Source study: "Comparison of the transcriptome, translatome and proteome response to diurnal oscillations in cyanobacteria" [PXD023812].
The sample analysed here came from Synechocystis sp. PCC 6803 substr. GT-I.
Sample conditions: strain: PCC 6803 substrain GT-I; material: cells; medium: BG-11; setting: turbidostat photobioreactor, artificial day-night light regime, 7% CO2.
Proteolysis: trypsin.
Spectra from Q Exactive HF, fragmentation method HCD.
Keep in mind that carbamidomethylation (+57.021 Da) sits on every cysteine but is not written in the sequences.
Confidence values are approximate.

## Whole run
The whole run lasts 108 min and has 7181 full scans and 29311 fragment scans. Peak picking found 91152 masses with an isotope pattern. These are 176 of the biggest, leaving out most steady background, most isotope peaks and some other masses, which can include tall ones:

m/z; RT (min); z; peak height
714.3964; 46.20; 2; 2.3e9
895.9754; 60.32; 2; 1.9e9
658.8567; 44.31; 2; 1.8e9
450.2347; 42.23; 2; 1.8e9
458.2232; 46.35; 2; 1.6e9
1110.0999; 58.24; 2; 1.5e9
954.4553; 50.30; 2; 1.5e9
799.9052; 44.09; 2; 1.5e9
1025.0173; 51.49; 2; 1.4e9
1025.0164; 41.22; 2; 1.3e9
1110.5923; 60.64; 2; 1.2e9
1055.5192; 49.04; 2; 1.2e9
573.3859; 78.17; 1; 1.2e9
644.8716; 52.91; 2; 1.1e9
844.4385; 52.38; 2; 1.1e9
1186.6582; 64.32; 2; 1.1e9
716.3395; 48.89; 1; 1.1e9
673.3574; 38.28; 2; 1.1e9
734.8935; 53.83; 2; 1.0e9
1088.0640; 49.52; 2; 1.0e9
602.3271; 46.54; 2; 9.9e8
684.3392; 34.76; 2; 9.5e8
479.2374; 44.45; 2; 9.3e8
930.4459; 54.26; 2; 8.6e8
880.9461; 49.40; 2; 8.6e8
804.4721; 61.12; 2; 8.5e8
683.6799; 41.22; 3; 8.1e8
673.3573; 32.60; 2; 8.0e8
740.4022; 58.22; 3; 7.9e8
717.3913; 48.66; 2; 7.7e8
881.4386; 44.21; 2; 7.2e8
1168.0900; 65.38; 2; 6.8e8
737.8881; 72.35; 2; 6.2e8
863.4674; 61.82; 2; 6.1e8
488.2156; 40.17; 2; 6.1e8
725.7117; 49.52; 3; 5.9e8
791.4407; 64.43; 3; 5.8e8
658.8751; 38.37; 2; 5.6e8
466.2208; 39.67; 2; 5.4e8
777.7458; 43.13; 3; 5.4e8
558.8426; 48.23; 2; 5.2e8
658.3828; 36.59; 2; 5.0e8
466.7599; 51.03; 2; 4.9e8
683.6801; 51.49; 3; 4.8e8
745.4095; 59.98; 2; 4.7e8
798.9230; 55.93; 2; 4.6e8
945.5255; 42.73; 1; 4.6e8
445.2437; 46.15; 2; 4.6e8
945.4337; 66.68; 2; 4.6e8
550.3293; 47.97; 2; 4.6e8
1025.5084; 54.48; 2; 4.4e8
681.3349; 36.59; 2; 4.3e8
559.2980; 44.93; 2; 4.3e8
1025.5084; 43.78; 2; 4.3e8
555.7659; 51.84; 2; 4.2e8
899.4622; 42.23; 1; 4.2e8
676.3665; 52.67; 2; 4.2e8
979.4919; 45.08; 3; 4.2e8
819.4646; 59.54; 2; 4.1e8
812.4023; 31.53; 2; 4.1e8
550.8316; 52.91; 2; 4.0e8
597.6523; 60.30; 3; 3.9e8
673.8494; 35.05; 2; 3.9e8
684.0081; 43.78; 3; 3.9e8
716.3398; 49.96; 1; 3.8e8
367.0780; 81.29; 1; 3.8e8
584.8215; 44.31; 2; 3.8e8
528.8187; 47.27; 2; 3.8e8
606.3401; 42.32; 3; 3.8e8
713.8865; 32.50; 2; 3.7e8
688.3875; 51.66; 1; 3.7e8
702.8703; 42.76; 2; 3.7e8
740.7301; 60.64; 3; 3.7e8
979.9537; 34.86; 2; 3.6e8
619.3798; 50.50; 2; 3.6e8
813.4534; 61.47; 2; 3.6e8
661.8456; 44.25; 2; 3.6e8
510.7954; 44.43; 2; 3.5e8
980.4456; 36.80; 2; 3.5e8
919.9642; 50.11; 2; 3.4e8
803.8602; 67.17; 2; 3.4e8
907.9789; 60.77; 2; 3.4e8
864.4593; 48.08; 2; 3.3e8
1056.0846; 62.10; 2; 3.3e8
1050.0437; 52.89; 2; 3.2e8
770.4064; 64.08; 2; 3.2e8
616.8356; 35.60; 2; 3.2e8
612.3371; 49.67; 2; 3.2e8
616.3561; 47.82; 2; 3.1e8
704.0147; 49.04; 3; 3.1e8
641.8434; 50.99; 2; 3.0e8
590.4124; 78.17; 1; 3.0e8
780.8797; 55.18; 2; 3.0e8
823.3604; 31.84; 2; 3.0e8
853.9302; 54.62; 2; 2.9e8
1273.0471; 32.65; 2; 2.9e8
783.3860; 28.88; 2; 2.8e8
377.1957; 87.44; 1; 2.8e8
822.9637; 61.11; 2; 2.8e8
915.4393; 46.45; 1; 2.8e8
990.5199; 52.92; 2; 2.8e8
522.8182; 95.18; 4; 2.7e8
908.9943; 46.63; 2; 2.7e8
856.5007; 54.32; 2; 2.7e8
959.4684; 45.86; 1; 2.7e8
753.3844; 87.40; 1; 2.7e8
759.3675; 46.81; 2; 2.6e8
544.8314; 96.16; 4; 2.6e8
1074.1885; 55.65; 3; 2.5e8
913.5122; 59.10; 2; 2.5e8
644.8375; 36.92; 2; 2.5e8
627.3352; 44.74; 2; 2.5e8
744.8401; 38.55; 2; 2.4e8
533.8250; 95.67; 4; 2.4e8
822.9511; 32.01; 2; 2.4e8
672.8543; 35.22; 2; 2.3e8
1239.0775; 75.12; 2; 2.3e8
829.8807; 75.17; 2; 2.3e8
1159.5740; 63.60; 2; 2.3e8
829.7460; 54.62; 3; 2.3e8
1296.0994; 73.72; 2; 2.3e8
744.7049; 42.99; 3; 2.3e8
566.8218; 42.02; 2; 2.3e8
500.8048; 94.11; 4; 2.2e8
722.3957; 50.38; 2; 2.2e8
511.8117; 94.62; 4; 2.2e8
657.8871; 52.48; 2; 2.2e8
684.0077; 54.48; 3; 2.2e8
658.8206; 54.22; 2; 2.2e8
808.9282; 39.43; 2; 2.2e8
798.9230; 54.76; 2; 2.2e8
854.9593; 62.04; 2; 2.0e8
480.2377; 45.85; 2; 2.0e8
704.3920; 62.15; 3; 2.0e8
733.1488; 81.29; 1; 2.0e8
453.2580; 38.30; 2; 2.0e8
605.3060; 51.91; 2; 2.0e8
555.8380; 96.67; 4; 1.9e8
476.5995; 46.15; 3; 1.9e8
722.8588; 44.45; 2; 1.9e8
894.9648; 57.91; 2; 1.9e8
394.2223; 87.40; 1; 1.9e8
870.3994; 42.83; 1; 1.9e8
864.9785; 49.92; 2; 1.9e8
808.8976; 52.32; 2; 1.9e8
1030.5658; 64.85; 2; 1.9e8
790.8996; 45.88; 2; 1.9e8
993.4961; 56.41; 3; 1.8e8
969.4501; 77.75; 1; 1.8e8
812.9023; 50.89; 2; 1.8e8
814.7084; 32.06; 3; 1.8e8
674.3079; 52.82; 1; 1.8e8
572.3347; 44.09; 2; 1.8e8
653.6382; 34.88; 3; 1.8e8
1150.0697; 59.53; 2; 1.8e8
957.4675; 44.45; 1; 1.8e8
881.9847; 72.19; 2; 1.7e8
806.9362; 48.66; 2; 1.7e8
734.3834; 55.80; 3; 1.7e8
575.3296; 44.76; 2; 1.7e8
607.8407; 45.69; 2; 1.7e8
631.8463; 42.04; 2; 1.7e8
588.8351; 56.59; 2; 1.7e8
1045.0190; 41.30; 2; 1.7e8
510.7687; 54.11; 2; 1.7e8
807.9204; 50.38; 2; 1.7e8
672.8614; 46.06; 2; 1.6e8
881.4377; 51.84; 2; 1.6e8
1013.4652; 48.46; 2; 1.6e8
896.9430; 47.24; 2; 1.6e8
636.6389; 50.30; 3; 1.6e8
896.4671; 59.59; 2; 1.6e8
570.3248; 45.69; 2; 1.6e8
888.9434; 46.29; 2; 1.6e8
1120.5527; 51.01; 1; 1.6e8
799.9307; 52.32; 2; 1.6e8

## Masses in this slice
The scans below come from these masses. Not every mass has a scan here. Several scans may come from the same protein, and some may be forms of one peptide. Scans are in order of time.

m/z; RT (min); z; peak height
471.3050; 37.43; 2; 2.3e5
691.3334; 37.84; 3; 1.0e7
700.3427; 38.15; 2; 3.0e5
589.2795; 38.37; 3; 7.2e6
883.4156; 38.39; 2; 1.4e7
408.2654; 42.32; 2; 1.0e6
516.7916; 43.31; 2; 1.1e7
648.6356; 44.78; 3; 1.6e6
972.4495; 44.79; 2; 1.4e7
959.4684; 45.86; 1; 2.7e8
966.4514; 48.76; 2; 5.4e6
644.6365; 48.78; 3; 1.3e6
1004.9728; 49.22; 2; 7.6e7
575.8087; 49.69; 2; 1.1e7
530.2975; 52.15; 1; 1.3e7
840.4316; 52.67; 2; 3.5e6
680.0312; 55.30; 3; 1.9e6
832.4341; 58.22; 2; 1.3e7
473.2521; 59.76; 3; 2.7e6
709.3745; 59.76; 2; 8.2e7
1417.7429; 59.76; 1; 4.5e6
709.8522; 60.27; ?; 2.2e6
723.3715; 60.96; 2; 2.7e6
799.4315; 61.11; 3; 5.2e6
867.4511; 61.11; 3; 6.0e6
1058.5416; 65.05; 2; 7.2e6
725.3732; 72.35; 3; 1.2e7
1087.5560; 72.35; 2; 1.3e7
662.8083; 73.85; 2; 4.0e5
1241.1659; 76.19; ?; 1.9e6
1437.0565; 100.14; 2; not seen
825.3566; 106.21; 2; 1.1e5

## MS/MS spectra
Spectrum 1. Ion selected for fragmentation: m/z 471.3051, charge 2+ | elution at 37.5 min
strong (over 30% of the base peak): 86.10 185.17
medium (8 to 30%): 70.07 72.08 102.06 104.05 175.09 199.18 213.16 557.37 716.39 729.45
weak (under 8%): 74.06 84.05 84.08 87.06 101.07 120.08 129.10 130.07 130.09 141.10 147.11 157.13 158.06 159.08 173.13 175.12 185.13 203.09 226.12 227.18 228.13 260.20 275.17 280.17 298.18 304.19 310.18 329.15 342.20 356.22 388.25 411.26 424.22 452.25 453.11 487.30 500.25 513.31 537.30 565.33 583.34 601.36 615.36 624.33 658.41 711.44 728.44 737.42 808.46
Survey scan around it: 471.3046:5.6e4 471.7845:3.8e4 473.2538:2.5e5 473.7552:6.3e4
Best match: LVATPSLIK, 98%
From: Adaptive-response sensory kinase SasA (sasA, Q55630)
Ion assignments: L/I immonium 86.10; a2+ 185.17; V immonium 72.08; y7+ 729.45; b2+ 213.16; y5+ 557.37; P immonium 70.07; y1-H2O+ 129.10; y6+ 658.41; y1+ 147.11; y7-H2O+ 711.44; internal-PSLI 411.26; y1-NH3+ 130.09; y2+ 260.20; K-NH3 immonium 84.08; internal-PSL-H2O 280.17; internal-PSL 298.18; T immonium 74.06; y7-H2O++ 356.22
Apparently also in the isolation window: LIDVNLGAK (2+), giving b2+ 227.18; y3+ 275.17; b3+ 342.20; y4+ 388.25; y6+ 601.36; y7+ 716.39

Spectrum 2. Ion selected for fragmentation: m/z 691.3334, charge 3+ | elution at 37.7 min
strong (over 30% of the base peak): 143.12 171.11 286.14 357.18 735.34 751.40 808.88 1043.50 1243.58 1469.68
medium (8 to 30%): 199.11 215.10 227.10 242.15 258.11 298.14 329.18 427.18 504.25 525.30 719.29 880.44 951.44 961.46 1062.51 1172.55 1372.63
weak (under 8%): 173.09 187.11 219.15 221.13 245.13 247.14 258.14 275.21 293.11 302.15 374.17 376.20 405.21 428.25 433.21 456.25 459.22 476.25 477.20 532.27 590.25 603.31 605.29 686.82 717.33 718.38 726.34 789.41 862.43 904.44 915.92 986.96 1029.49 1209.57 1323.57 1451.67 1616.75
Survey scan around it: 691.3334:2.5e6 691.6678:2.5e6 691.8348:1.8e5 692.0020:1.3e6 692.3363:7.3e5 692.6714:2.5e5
Best match: VAADVFPEAEYEPESYKK, 99%
From: Trigger factor (tig, Q55511)
Ion assignments: y12++ 735.34; y12+ 1469.68; b2+ 171.11; y6+ 751.40; a2+ 143.12; internal-ADV 286.14; y13++ 808.88; b4+ 357.18; y8+ 1043.50; y10+ 1243.58; internal-PE 227.10; internal-AAD 258.11; y9+ 1172.55; y7+ 880.44; internal-PEA 298.14; internal-PEAE 427.18; y11+ 1372.63; a4+ 329.18; internal-PE-CO 199.11; internal-PEAEYE 719.29; y16++ 951.44; y4+ 525.30; b3+ 242.15; internal-DV 215.10; internal-ADVF 433.21; internal-PESYK 605.29; y13+ 1616.75; b6+ 603.31; y2+ 275.21; internal-DV-CO 187.11; internal-VF-CO 219.15; b5+ 456.25; y7-H2O+ 862.43; internal-PEAEY 590.25; y17++ 986.96; y15++ 915.92; y6++ 376.20; a5+ 428.25; b10+ 1029.49; y12-H2O++ 726.34; internal-FP 245.13; internal-FPE 374.17; y11++ 686.82; internal-EY 293.11; internal-VF 247.14; internal-PESY 477.20; internal-DVFP 459.22; y12-H2O+ 1451.67

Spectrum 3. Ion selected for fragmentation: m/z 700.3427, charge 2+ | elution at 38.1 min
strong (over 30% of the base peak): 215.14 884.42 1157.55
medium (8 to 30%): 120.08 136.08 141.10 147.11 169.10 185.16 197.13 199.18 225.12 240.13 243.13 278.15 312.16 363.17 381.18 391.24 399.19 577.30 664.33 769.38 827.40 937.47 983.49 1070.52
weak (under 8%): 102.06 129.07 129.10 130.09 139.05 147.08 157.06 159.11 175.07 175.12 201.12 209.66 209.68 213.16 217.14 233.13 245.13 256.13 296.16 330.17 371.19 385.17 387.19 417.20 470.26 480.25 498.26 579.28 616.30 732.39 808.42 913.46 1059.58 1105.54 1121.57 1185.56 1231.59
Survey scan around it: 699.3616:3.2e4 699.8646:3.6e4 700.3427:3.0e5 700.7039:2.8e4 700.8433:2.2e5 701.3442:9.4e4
Best match: EISSVGYSGELMK, 99%
From: Adaptive-response sensory kinase SasA (sasA, Q55630)
Ion assignments: y8+ 884.42; a2+ 215.14; y11+ 1157.55; y6+ 664.33; b2+ 243.13; y9+ 983.49; b2-H2O+ 225.12; y7+ 827.40; b3-H2O+ 312.16; y10+ 1070.52; b4-H2O+ 399.19; Y immonium 136.08; y1+ 147.11; y5+ 577.30; y3+ 391.24; y2+ 278.15; y1-H2O+ 129.10; internal-SS-H2O 157.06; a1+ 102.06; internal-SS-CO 147.08; internal-IS 201.12; internal-SS 175.07; b5-H2O+ 498.26; internal-SGEL 387.19; b3+ 330.17; y11++ 579.28; y1-NH3+ 130.09; b4+ 417.20

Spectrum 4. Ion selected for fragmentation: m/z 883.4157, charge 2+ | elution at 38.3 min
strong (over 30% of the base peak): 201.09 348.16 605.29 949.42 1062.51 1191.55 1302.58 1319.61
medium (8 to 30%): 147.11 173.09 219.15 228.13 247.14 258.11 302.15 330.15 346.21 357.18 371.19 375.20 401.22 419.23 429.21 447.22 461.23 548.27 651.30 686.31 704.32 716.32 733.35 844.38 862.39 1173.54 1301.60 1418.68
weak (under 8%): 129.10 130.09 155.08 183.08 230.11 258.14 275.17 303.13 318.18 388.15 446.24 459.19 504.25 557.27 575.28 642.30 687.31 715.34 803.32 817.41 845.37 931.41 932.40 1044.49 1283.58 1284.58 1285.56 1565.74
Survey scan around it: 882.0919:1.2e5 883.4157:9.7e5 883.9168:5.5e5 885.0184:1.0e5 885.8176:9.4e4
Best match: EAFVQELSEQGSDAQK, 99%
From: Light-dependent protochlorophyllide reductase (por, Q59987)
Ion assignments: y9+ 949.42; b3+ 348.16; y11+ 1191.55; y10+ 1062.51; y12+ 1319.61; b2+ 201.09; y12-NH3+ 1302.58; y6+ 605.29; y8+ 862.39; y13+ 1418.68; internal-QE 258.11; y7+ 733.35; b3-H2O+ 330.15; y7-NH3+ 716.32; internal-FV-CO 219.15; y3+ 346.21; b4-H2O+ 429.21; b6-H2O+ 686.31; b4+ 447.22; y11-H2O+ 1173.54; internal-VQ 228.13; y4+ 461.23; y12-H2O++ 651.30; b6+ 704.32; y1+ 147.11; y5+ 548.27; a4+ 419.23; y12-H2O+ 1301.60; internal-VQE 357.18; internal-QEL 371.19; a2+ 173.09; internal-FVQ 375.20; y8-H2O+ 844.38; internal-FV 247.14; b2-H2O+ 183.08; b5+ 575.28; y2-NH3+ 258.14; y2+ 275.17; internal-FVQE 504.25; b7+ 817.41; y7-H2O+ 715.34; b5-H2O+ 557.27; y1-NH3+ 130.09; y9-NH3+ 932.40; y9-H2O+ 931.41; y10-H2O+ 1044.49; y1-H2O+ 129.10; internal-AFV 318.18; y14+ 1565.74; internal-AFVQ 446.24; y8-NH3+ 845.37; internal-QE-CO 230.11; internal-QGSD 388.15

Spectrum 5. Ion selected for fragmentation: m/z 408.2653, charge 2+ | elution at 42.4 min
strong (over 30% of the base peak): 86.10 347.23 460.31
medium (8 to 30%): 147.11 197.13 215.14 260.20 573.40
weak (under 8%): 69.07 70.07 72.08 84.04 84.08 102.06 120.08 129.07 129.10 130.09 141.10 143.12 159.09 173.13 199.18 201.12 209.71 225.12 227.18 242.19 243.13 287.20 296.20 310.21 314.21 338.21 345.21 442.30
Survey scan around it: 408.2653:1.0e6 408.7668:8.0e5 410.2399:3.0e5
Best match: EIILSLK, 99%
From: Uncharacterized ABC transporter ATP-binding protein sll0415 (sll0415, P22040)
Ion assignments: L/I immonium 86.10; y4+ 460.31; y3+ 347.23; a2+ 215.14; y1+ 147.11; y5+ 573.40; y2+ 260.20; y1-H2O+ 129.10; internal-II-CO 199.18; y5++ 287.20; internal-ILS-H2O 296.20; b2+ 243.13; internal-II 227.18; b3-H2O+ 338.21; y1-NH3+ 130.09; b2-H2O+ 225.12; a1+ 102.06; internal-ILS 314.21; internal-LS-CO 173.13; y4-H2O+ 442.30; E-H2O immonium 84.04; internal-LS 201.12; K-NH3 immonium 84.08; y2-H2O+ 242.19

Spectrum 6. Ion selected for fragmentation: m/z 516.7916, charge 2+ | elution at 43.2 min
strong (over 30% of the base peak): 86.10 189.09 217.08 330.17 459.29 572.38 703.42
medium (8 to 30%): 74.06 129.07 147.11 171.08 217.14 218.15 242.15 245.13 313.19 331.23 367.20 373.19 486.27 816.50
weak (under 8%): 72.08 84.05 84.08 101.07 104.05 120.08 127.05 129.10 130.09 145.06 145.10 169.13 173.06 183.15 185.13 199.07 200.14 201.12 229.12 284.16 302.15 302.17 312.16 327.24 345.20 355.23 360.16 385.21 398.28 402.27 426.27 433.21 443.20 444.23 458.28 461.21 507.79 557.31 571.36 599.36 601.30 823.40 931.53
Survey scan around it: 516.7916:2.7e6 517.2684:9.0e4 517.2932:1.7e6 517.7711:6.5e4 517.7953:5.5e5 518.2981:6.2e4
Best match: TDLMIGAIAK, 99%
From: Trigger factor (tig, Q55511)
Ion assignments: L/I immonium 86.10; b2+ 217.08; y6+ 572.38; y7+ 703.42; b3+ 330.17; y5+ 459.29; a2+ 189.09; y8+ 816.50; y2+ 218.15; a1+ 74.06; internal-IGA 242.15; internal-MIGA 373.19; internal-LM-CO 217.14; y3+ 331.23; internal-GAIA 313.19; internal-GA 129.07; y1+ 147.11; internal-LM 245.13; y2-NH3+ 201.12; b3-H2O+ 312.16; y1-H2O+ 129.10; y4+ 402.27; a3+ 302.17; y9+ 931.53; internal-IGAI 355.23; b4+ 461.21; M immonium 104.05; y2-H2O+ 200.14; y1-NH3+ 130.09; internal-DL 229.12; K-NH3 immonium 84.08; internal-GA-CO 101.07; internal-DLM 360.16; internal-MIG 302.15; a4+ 433.21; internal-AI 185.13; p-H2O++ 507.79; b2-H2O+ 199.07; b4-H2O+ 443.20

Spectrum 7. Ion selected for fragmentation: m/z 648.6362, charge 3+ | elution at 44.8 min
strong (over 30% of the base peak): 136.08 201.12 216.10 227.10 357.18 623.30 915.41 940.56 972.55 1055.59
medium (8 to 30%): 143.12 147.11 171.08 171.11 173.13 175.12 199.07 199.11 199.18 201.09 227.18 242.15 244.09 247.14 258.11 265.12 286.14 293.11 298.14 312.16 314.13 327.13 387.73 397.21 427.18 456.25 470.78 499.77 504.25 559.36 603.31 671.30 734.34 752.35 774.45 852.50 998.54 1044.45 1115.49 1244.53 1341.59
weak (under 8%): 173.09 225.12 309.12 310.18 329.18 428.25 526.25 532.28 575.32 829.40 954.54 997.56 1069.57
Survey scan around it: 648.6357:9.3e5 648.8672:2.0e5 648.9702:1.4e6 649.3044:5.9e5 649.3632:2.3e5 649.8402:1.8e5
Relative to scan 2, this peptide measures about 128.09 Da lighter. The peaks in common include that scan's b2+, b3+, b4+, b5+ and b6+. Moved by the same mass, divided by the ion's charge: that scan's y2+ to 147.11 (y1+ here), y4+ to 397.21 (y3+ here), y6+ to 623.30 (y5+ here), y6++ to 312.16 (y5++ here), y7+ to 752.35 (y6+ here).
Best match: VAADVFPEAEYEPESYK, 99%
From: Trigger factor (tig, Q55511)
Ion assignments: y5+ 623.30; b4+ 357.18; Y immonium 136.08; y7+ 915.41; internal-PE 227.10; b6+ 603.31; y9+ 1115.49; b2+ 171.11; y3++ 199.11; y8+ 1044.45; y3+ 397.21; y6+ 752.35; a2+ 143.12; b3+ 242.15; internal-PEA 298.14; y11+ 1341.59; b5+ 456.25; y11++ 671.30; y5++ 312.16; internal-EY-CO 265.12; y6-H2O+ 734.34; internal-PEAE 427.18; internal-PES 314.13; internal-EA 201.09; internal-ADV 286.14; y1+ 147.11; internal-EY 293.11; y10+ 1244.53; internal-VF 247.14; internal-AAD 258.11; a5+ 428.25; a4+ 329.18; y2+ 310.18; a6+ 575.32; b8+ 829.40; internal-EA-CO 173.09; y4+ 526.25

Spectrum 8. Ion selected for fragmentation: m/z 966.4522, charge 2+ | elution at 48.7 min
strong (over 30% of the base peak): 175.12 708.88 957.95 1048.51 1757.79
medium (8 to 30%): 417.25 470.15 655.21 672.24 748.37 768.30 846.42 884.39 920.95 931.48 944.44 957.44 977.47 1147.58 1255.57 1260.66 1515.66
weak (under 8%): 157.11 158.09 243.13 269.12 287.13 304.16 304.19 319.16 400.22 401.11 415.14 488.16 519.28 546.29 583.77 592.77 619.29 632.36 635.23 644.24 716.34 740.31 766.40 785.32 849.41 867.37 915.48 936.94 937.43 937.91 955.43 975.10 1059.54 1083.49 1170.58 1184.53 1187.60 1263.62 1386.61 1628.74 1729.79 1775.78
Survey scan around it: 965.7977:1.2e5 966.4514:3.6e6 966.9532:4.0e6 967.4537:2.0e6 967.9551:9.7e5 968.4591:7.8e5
Best match: [Gln->pyro-Glu]-QECDRLVAQTAMELER, 99%
From: Trigger factor (tig, Q55511)
Ion assignments: y12++ 708.88; y1+ 175.12; p-NH3++ 957.95; y9+ 1048.51; b15+ 1757.79; y3+ 417.25; b13+ 1515.66; p-H2O++ 957.44; y11+ 1260.66; y14++ 846.42; y10+ 1147.58; b6-NH3+ 768.30; b5-NH3+ 655.21; b7+ 884.39; b5+ 672.24; b11+ 1255.57; y8+ 977.47; y6+ 748.37; y3-NH3+ 400.22; b12+ 1386.61; y7+ 849.41; b8+ 955.43; b10+ 1184.53; a15+ 1729.79; b3+ 401.11; b9+ 1083.49; b11-H2O++ 619.29; y13++ 766.40; y2-NH3+ 287.13; b7-NH3+ 867.37; y1-NH3+ 158.09; b6+ 785.32; b14+ 1628.74; internal-EL 243.13; b10++ 592.77; y4+ 546.29; y2+ 304.16; b10-H2O++ 583.77; y1-H2O+ 157.11; a5+ 644.24

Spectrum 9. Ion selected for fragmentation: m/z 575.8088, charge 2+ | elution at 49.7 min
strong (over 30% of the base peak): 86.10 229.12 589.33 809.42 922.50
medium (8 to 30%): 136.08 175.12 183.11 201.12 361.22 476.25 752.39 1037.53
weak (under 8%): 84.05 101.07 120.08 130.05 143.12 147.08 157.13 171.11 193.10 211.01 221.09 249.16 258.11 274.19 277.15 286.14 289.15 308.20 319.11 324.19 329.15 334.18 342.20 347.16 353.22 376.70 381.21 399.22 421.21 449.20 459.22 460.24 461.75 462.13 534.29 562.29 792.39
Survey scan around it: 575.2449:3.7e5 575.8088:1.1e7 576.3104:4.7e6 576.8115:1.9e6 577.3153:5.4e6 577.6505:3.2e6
Best match: LDLGYLDSVR, 99%
From: Light-dependent protochlorophyllide reductase (por, Q59987)
Ion assignments: L/I immonium 86.10; y7+ 809.42; b2+ 229.12; y5+ 589.33; y8+ 922.50; y6+ 752.39; a2+ 201.12; y4+ 476.25; y3+ 361.22; y9+ 1037.53; Y immonium 136.08; y1+ 175.12; internal-DLG 286.14; internal-LGY 334.18; internal-LG 171.11; internal-DLGY 449.20; b3+ 342.20; b4+ 399.22; a5+ 534.29; internal-YL-CO 249.16; b4-H2O+ 381.21; internal-GY 221.09; y2+ 274.19; b5+ 562.29; y7-NH3+ 792.39; y4-NH3+ 459.22; internal-LG-CO 143.12; internal-YL 277.15; internal-GY-CO 193.10; y6++ 376.70; y8++ 461.75; b3-H2O+ 324.19

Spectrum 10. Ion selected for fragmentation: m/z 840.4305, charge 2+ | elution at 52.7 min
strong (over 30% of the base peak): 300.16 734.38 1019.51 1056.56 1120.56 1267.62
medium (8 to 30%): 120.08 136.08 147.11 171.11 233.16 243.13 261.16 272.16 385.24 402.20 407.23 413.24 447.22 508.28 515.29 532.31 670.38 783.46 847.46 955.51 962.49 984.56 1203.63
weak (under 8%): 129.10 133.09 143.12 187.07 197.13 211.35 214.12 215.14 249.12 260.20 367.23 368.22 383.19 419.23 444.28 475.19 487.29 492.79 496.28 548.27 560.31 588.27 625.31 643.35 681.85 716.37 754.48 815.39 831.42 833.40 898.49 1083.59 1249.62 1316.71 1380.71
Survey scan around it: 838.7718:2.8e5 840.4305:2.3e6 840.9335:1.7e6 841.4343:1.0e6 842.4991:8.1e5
Best match: LGELFTGDLPETM[Oxidation]IK, 99%
From: Trigger factor (tig, Q55511)
Ion assignments: b3+ 300.16; y10+ 1120.56; y6+ 734.38; y9+ 1019.51; y11+ 1267.62; y10-CH4SO+ 1056.56; b2+ 171.11; y6-CH4SO+ 670.38; y9-CH4SO+ 955.51; y7+ 847.46; b4+ 413.24; y11-CH4SO+ 1203.63; internal-GELF 447.22; F immonium 120.08; y4+ 508.28; internal-LF 261.16; a4+ 385.24; y7-CH4SO+ 783.46; internal-EL 243.13; a3+ 272.16; y8+ 962.49; a5+ 532.31; internal-LF-CO 233.16; y1+ 147.11; y3+ 407.23; internal-GE 187.07; y12+ 1380.71; internal-PETM[Oxidation]I 588.27; internal-LFTG 419.23; b6-H2O+ 643.35; b8+ 833.40; y2+ 260.20; y4-CH4SO+ 444.28; internal-FT 249.12; y8-CH4SO+ 898.49; internal-EL-CO 215.14; p-H2O++ 831.42; internal-GDLP 383.19; b5+ 560.31; y1-H2O+ 129.10; y11-H2O+ 1249.62; y11-H2O++ 625.31; b8-H2O+ 815.39; y12-H2O++ 681.85; a2+ 143.12; y12-CH4SO+ 1316.71; internal-PETM[Oxidation] 475.19; y6-H2O+ 716.37

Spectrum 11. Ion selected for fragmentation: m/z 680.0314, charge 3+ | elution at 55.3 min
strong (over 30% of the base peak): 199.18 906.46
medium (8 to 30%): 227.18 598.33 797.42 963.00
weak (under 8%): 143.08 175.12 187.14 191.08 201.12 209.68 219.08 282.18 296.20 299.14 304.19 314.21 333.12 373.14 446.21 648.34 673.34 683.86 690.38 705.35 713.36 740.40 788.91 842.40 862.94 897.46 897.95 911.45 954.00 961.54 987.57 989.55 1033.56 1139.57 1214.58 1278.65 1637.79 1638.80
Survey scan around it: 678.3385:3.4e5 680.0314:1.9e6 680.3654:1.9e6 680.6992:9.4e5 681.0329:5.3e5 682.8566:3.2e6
Best match: LISMNLARPSLEDYFIR, 99%
From: Uncharacterized ABC transporter ATP-binding protein sll0415 (sll0415, P22040)
Ion assignments: y15++ 906.46; a2+ 199.18; y13++ 797.42; y4+ 598.33; b2+ 227.18; y16++ 963.00; y14++ 862.94; y11++ 683.86; y9+ 1139.57; y1+ 175.12; y15-NH3++ 897.95; y12++ 740.40; b3+ 314.21; y15-H2O++ 897.46; y5+ 713.36; b3-H2O+ 296.20; internal-SMN 333.12; y10++ 648.34; internal-SM-CO 191.08; y13-NH3++ 788.91; internal-SM 219.08; y16-H2O++ 954.00; internal-IS 201.12; y6+ 842.40; internal-ISMN 446.21; y10-NH3+ 1278.65

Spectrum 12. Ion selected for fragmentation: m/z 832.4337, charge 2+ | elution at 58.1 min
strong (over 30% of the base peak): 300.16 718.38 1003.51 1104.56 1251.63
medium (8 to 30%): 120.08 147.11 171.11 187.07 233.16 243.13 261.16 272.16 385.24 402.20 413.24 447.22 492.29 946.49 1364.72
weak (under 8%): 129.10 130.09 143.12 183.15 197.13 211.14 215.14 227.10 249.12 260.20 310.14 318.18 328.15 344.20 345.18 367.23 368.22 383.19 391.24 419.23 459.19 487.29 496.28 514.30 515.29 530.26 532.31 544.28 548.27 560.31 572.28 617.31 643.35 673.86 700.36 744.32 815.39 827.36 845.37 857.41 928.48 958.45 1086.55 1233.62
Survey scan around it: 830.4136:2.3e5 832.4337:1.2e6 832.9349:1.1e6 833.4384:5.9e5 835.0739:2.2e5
Relative to scan 10, this peptide measures about 15.99 Da lighter. Shared peaks include scan 10's b2+, b3+, b4+, b5+, y1+ and y2+. Shifted by that mass: that scan's y3+ to 391.24, y4+ to 492.29, y9+ to 1003.51, y10+ to 1104.56, y11+ to 1251.63.
Best match: LGELFTGDLPETMIK, 99%
From: Trigger factor (tig, Q55511)
Ion assignments: b3+ 300.16; y10+ 1104.56; b7+ 718.38; y11+ 1251.63; y9+ 1003.51; b2+ 171.11; b4+ 413.24; y4+ 492.29; internal-LF 261.16; F immonium 120.08; internal-EL 243.13; internal-GELF 447.22; a4+ 385.24; b9+ 946.49; internal-LF-CO 233.16; y12+ 1364.72; internal-GE 187.07; a3+ 272.16; y1+ 147.11; a5+ 532.31; y11-H2O+ 1233.62; y3+ 391.24; y2+ 260.20; internal-PETMI 572.28; internal-LFTG 419.23; internal-PETM 459.19; internal-EL-CO 215.14; internal-PET 328.15; b5+ 560.31; a2+ 143.12; b6-H2O+ 643.35; internal-GDLP 383.19; internal-FT 249.12; y1-NH3+ 130.09; y11-H2O++ 617.31; y10-H2O+ 1086.55; y12-H2O++ 673.86; b7-H2O+ 700.36; internal-LP-CO 183.15; y1-H2O+ 129.10; internal-PE 227.10; internal-PET-H2O 310.14; b9-H2O+ 928.48; b8-H2O+ 815.39; internal-LP 211.14

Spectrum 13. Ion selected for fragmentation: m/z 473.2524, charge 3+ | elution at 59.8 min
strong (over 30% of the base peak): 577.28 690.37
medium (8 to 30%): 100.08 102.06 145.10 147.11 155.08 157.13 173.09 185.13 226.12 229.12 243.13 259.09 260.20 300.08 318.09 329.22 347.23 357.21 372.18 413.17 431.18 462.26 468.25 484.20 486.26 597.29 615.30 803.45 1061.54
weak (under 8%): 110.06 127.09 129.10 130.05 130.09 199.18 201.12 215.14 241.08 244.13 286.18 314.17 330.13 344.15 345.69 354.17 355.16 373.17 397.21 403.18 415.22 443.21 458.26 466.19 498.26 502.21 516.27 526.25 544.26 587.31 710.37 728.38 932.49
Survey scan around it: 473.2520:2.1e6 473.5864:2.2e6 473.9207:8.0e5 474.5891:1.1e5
Best match: ATAIEELIDDSIK, 99%
From: Trigger factor (tig, Q55511)
Ion assignments: y5+ 577.28; y6+ 690.37; internal-AI-CO 157.13; b3-H2O+ 226.12; y4+ 462.26; E immonium 102.06; y1+ 147.11; y3+ 347.23; b2+ 173.09; a2+ 145.10; b6+ 615.30; internal-DDS 318.09; b6-H2O+ 597.29; y7+ 803.45; internal-AI 185.13; y3-H2O+ 329.22; internal-IEE 372.18; b4+ 357.21; b5+ 486.26; internal-IDDS 431.18; internal-DDS-H2O 300.08; internal-ID 229.12; y2+ 260.20; y9+ 1061.54; internal-EE 259.09; b2-H2O+ 155.08; b5-H2O+ 468.25; internal-IE 243.13; internal-AIEE 443.21; b3+ 244.13; y8+ 932.49; y1-NH3+ 130.09; y6++ 345.69; internal-AIE 314.17; internal-EE-H2O 241.08; y1-H2O+ 129.10; internal-TAIE 415.22; b7-H2O+ 710.37; internal-IEE-H2O 354.17; internal-IE-CO 215.14; internal-SI 201.12; a6+ 587.31; b7+ 728.38; internal-TAI 286.18; internal-IDD 344.15; a5+ 458.26

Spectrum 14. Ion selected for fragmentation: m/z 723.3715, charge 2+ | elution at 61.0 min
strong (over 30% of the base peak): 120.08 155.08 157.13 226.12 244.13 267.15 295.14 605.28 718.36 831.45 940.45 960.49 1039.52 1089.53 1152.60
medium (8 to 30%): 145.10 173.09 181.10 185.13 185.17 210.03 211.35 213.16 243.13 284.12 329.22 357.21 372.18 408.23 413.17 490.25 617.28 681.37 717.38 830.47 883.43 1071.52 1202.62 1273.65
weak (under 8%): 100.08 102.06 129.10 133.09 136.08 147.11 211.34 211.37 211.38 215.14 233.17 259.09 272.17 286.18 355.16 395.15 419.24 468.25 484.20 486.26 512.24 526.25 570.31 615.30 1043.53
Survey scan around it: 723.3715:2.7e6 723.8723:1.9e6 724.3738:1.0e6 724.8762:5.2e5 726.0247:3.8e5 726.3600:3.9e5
Against scan 13, the neutral mass is about 27.99 Da heavier. Recurring here: that scan's b2+, b3+, b4+, b5+, b6+ and y1+. Moved by the same mass: that scan's y4+ to 490.25, y5+ to 605.28, y6+ to 718.36, y7+ to 831.45, y8+ to 960.49.
Best match: ATAIEELIDDS[Formyl]IK, 50%
From: Trigger factor (tig, Q55511), if the peptide is right
Ion assignments: b3-H2O+ 226.12; y9+ 1089.53; b2-H2O+ 155.08; y6+ 718.36; y8+ 960.49; y5+ 605.28; y7+ 831.45; internal-AI-CO 157.13; b3+ 244.13; y10+ 1202.62; a4+ 329.22; a2+ 145.10; b2+ 173.09; y4+ 490.25; b4+ 357.21; y11+ 1273.65; internal-IE 243.13; b10+ 1071.52; internal-AI 185.13; internal-IEE 372.18; b6+ 615.30; y1-H2O+ 129.10; b5-H2O+ 468.25; internal-EE 259.09; internal-IE-CO 215.14; a10+ 1043.53; E immonium 102.06; y1+ 147.11; b5+ 486.26; internal-TAI 286.18

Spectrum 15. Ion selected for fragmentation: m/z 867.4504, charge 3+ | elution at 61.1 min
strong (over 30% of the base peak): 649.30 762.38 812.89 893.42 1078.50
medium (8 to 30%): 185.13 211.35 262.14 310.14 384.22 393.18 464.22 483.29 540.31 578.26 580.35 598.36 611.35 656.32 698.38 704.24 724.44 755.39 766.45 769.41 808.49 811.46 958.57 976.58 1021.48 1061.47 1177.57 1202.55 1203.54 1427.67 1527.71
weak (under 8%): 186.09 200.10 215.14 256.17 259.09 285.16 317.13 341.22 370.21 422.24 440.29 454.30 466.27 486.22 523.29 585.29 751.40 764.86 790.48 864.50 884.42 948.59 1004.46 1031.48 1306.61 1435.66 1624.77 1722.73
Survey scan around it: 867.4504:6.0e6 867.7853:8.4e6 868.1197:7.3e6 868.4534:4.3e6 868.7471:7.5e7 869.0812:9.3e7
Best match: ELGGKIPIPAPPDLGNFEGFEAGFK, 90%
From: Light-dependent protochlorophyllide reductase (por, Q59987)
Ion assignments: y15++ 812.89; b10+ 976.58; y14+ 1527.71; b6+ 598.36; b8+ 808.49; b10-H2O+ 958.57; b6-H2O+ 580.35; y11+ 1202.55; internal-PPD 310.14; y15+ 1624.77; b8-H2O+ 790.48; y8+ 884.42; a2+ 215.14; y9+ 1031.48; a10+ 948.59; internal-LGN 285.16; y4+ 422.24

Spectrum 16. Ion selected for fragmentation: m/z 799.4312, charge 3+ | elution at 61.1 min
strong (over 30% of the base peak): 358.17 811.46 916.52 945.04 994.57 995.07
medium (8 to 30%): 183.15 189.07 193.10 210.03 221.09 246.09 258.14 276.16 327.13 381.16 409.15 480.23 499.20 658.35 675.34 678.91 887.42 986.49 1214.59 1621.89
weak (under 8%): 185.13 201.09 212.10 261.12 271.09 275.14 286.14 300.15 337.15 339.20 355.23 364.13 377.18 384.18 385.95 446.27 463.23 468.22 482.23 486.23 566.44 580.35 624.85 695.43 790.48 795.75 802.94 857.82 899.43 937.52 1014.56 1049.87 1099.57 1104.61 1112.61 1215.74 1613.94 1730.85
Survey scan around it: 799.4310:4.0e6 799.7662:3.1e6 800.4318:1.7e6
Best match: GMGYVGPIPGVLRPVLDWNVEK, 90%
From: ABC transporter (rfbB, P72884)
Ion assignments: y17++ 945.04; y14++ 811.46; y18++ isotope 995.07; y18++ 994.57; y16++ 916.52; a4+ 381.16; y5+ 675.34; b3+ 246.09; y14+ 1621.89; internal-GY-CO 193.10; b4+ 409.15; internal-GY 221.09; y2-H2O+ 258.14; b2+ 189.07; y2+ 276.16; y9+ 1099.57; y20++ 1104.61; internal-GYVG 377.18; y14-NH3++ 802.94

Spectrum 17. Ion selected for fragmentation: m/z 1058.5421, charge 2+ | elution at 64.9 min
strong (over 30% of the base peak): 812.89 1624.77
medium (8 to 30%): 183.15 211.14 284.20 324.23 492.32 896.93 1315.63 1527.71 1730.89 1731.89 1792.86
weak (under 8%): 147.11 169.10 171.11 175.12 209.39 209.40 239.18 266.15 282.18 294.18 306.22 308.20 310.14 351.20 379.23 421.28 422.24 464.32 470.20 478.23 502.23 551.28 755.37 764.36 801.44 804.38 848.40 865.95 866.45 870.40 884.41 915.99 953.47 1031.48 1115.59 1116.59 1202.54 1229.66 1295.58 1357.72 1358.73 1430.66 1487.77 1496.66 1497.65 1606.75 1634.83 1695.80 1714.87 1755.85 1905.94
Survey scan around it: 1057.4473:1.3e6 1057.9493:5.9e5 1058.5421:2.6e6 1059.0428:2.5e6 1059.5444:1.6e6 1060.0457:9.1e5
Relative to scan 15, the neutral mass is about 484.26 Da lighter. Recurring here: that scan's y4+, y8+, y9+, y11+, y14+, y15+ and y15++. Moved by the same mass: scan 15's b8+ to 324.23 (b3+ here), b10+ to 492.32 (b5+ here).
Best match: IPIPAPPDLGNFEGFEAGFK, 99%
From: Light-dependent protochlorophyllide reductase (por, Q59987)
Ion assignments: y15++ 812.89; y15+ 1624.77; b2+ 211.14; y17++ 896.93; y17+ 1792.86; a2+ 183.15; b5+ 492.32; y14+ 1527.71; b3+ 324.23; y12+ 1315.63; internal-LG 171.11; internal-PA 169.10; internal-PIPA 379.23; y16+ 1695.80; y11+ 1202.54; y4+ 422.24; y7+ 755.37; y3+ 351.20; a5+ 464.32; y18+ 1905.94; y18++ 953.47; internal-PPD 310.14; b4+ 421.28; y13+ 1430.66; internal-IPA 282.18; b8+ 801.44; y9+ 1031.48; y5+ 551.28; y16++ 848.40; y1+ 147.11; y14++ 764.36; y15-NH3++ 804.38; internal-PIP 308.20; y15-H2O+ 1606.75; y8+ 884.41; y2+ 294.18; internal-PAP 266.15; b3-H2O+ 306.22; internal-PAPPD 478.23

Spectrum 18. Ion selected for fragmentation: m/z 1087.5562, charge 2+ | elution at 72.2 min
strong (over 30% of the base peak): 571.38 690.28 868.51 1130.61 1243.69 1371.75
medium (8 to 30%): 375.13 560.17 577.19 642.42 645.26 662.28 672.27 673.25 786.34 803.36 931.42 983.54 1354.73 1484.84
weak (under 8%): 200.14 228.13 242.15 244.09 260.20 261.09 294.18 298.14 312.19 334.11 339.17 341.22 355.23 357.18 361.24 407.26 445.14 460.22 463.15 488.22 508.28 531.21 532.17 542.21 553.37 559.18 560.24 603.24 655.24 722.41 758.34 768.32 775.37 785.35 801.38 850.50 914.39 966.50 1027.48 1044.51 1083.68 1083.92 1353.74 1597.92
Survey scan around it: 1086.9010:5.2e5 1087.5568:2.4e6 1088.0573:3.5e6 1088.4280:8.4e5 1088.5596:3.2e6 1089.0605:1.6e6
Best match: SDMENLIQIFDPEAPLTIK, 99%
From: Trigger factor (tig, Q55511)
Ion assignments: y8+ 868.51; y5+ 571.38; y10+ 1130.61; b6+ 690.28; y12+ 1371.75; y11+ 1243.69; y13+ 1484.84; y12-NH3+ 1354.73; y9+ 983.54; b6-NH3+ 673.25; y6+ 642.42; b7+ 803.36; b5-NH3+ 560.17; b5+ 577.19; b7-NH3+ 786.34; b6-H2O+ 672.27; internal-MEN 375.13; b8+ 931.42; a6+ 662.28; b9+ 1044.51; b4+ 463.15; y3+ 361.24; y12-H2O+ 1353.74; internal-MENL 488.22; internal-NL 228.13; b8-NH3+ 914.39; internal-ME 261.09; internal-PEA 298.14; b3+ 334.11; internal-NLI 341.22; internal-ENL 357.18; y14+ 1597.92; b7-H2O+ 785.35; internal-PLT 312.19; b5-H2O+ 559.18; y2+ 260.20; internal-LIQ 355.23; internal-IQ 242.15; b4-H2O+ 445.14; a7+ 775.37; b9-NH3+ 1027.48; internal-PLT-H2O 294.18; internal-PEAPL 508.28; internal-EN 244.09; internal-ENL-H2O 339.17; y5-H2O+ 553.37; y8-H2O+ 850.50; internal-NL-CO 200.14

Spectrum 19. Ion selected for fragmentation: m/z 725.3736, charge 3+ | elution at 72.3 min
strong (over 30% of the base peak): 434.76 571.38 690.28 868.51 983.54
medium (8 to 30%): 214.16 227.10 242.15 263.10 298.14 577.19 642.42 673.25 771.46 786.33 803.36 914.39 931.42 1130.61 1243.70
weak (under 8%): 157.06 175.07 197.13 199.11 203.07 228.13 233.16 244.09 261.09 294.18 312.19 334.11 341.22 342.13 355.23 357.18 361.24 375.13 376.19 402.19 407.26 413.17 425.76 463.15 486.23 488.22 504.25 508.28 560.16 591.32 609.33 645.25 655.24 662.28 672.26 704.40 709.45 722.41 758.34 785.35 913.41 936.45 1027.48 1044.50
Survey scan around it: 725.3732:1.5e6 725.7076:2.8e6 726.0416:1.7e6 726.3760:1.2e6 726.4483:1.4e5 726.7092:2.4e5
The same neutral mass as scan 18, at another charge and at about the same time. The peaks in common include that scan's b9+, y3+, y5+, y6+, y8+, y9+, y10+ and y11+.
Best match: SDMENLIQIFDPEAPLTIK, 99%
From: Trigger factor (tig, Q55511)
Ion assignments: y8+ 868.51; y8++ 434.76; y5+ 571.38; b6+ 690.28; y9+ 983.54; y6+ 642.42; y10+ 1130.61; y7+ 771.46; internal-IQ 242.15; internal-FD 263.10; b6-NH3+ 673.25; b8+ 931.42; b7+ 803.36; internal-PE 227.10; internal-PEA 298.14; b7-NH3+ 786.33; internal-IQ-CO 214.16; y11+ 1243.70; b8-NH3+ 914.39; b5+ 577.19; b2+ 203.07; internal-PE-CO 199.11; internal-QIFD 504.25; b6-H2O+ 672.26; internal-MEN 375.13; b9+ 1044.50; b5-NH3+ 560.16; y3+ 361.24; internal-LIQ 355.23; internal-IFD 376.19; internal-PLT-H2O 294.18; internal-NL 228.13; internal-PEAPLT 609.33; internal-ME 261.09; internal-MENL 488.22; internal-PLT 312.19; internal-NLI 341.22; b4+ 463.15; internal-DPE 342.13; b3+ 334.11; a6+ 662.28; internal-DPEA 413.17; internal-ENL 357.18; b7-H2O+ 785.35; a2+ 175.07; y8-H2O++ 425.76; internal-PEAPL 508.28; b9-NH3+ 1027.48; internal-EN 244.09; b8-H2O+ 913.41

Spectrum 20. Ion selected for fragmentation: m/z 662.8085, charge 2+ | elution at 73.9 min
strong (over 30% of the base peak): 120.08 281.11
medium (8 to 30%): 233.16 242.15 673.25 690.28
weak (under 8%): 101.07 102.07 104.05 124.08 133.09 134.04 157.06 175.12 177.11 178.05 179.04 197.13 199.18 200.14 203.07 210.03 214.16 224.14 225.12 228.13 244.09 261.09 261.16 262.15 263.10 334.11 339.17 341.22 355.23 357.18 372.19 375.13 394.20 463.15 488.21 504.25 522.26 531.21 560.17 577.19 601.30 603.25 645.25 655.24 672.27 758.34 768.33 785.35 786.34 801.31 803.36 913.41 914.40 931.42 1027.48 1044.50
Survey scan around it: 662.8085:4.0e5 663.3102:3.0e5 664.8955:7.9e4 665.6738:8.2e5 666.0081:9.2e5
Compared with scan 18, the neutral mass is about 849.50 Da lighter. The peaks in common include scan 18's b3+, b4+, b5+, b6+, b7+, b8+ and b9+. Moved by the same mass: that scan's y9+ to 134.04 (y1+ here), y10+ to 281.11 (y2+ here), y11+ to 394.20 (y3+ here), y12+ to 522.26 (y4+ here).
Best match: SDMENLIQIFD, 99%
From: Trigger factor (tig, Q55511)
Ion assignments: F immonium 120.08; y2+ 281.11; b6+ 690.28; internal-IQ 242.15; b6-NH3+ 673.25; internal-IF-CO 233.16; M immonium 104.05; internal-IF 261.16; internal-IQ-CO 214.16; b7+ 803.36; internal-LIQ 355.23; Q immonium 101.07; b7-NH3+ 786.34; b8+ 931.42; y4-H2O+ 504.25; b5+ 577.19; internal-MEN 375.13; b2+ 203.07; b5-NH3+ 560.17; b8-NH3+ 914.40; internal-MENL 488.21; y1+ 134.04; internal-NLI 341.22; internal-ME 261.09; b9+ 1044.50; b3+ 334.11; internal-NL 228.13; internal-ENL 357.18; y3+ 394.20; y4+ 522.26; b6-H2O+ 672.27; internal-EN 244.09; internal-NL-CO 200.14; b4+ 463.15; y2-H2O+ 263.10; internal-ENL-H2O 339.17; b9-NH3+ 1027.48; b8-H2O+ 913.41; b7-H2O+ 785.35

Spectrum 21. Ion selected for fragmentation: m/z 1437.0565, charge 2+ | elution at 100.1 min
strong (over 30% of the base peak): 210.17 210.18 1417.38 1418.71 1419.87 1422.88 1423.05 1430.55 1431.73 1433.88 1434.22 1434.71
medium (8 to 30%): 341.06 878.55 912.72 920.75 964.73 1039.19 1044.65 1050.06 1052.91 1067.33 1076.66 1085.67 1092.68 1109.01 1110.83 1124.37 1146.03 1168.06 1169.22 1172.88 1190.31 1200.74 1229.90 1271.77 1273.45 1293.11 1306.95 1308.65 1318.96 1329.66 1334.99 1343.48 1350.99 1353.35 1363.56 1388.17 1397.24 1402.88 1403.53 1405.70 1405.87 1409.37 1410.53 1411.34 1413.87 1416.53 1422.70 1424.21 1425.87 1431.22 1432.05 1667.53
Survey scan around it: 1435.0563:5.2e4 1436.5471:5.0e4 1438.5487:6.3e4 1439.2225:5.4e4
Best match: unknown

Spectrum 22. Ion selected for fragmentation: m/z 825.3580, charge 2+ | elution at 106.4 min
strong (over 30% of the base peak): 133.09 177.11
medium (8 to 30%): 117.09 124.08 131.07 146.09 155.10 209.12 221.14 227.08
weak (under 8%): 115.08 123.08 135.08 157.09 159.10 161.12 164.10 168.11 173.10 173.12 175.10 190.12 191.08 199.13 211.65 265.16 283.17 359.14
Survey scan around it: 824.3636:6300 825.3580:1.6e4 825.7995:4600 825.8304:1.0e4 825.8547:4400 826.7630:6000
Best match: unknown

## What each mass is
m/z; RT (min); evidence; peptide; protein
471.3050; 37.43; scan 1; LVATPSLIK; sasA
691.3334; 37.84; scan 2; VAADVFPEAEYEPESYKK; tig
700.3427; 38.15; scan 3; EISSVGYSGELMK; sasA
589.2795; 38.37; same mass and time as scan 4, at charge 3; EAFVQELSEQGSDAQK; por
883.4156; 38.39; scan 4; EAFVQELSEQGSDAQK; por
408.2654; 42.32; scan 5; EIILSLK; sll0415
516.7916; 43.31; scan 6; TDLMIGAIAK; tig
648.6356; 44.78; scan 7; VAADVFPEAEYEPESYK; tig
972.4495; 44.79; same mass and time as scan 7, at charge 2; VAADVFPEAEYEPESYK; tig
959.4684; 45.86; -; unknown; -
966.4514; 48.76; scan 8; [Gln->pyro-Glu]-QECDRLVAQTAMELER; tig
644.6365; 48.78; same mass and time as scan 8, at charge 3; [Gln->pyro-Glu]-QECDRLVAQTAMELER; tig
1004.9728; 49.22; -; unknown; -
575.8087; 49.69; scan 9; LDLGYLDSVR; por
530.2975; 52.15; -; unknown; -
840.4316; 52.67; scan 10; LGELFTGDLPETM[Oxidation]IK; tig
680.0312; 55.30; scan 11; LISMNLARPSLEDYFIR; sll0415
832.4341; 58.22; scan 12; LGELFTGDLPETMIK; tig
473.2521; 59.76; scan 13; ATAIEELIDDSIK; tig
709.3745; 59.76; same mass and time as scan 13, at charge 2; ATAIEELIDDSIK; tig
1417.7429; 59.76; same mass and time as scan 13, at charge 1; ATAIEELIDDSIK; tig
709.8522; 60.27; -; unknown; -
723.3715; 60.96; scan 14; ATAIEELIDDS[Formyl]IK (uncertain); tig, if the peptide is right
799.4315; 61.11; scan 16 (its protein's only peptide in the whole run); GMGYVGPIPGVLRPVLDWNVEK; rfbB (rests on one peptide)
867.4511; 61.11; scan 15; ELGGKIPIPAPPDLGNFEGFEAGFK; por
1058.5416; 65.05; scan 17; IPIPAPPDLGNFEGFEAGFK; por
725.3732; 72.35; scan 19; SDMENLIQIFDPEAPLTIK; tig
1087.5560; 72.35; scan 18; SDMENLIQIFDPEAPLTIK; tig
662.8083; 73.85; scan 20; SDMENLIQIFD; tig
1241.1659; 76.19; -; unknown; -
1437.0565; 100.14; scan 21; unknown; -
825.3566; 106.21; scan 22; unknown; -

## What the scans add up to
- Scans 1 and 3: 2 peptides of Adaptive-response sensory kinase SasA (sasA, Q55630). These scans cover residues 66-74 and 121-133 of its 383 residues.
- Scans 2, 6, 7, 8, 10, 12, 13, 18, 19 and 20: 8 peptides of Trigger factor (tig, Q55511). These scans cover residues 65-77, 95-131, 309-339 and 372-381 of its 471 residues. Scan 14 may belong here too.
- Scans 4, 9, 15 and 17: 4 peptides of Light-dependent protochlorophyllide reductase (por, Q59987). These scans cover residues 62-71, 152-176 and 292-307 of its 322 residues.
- Scans 5 and 11: 2 peptides of Uncharacterized ABC transporter ATP-binding protein sll0415 (sll0415, P22040). These scans cover residues 226-232 and 327-343 of its 354 residues.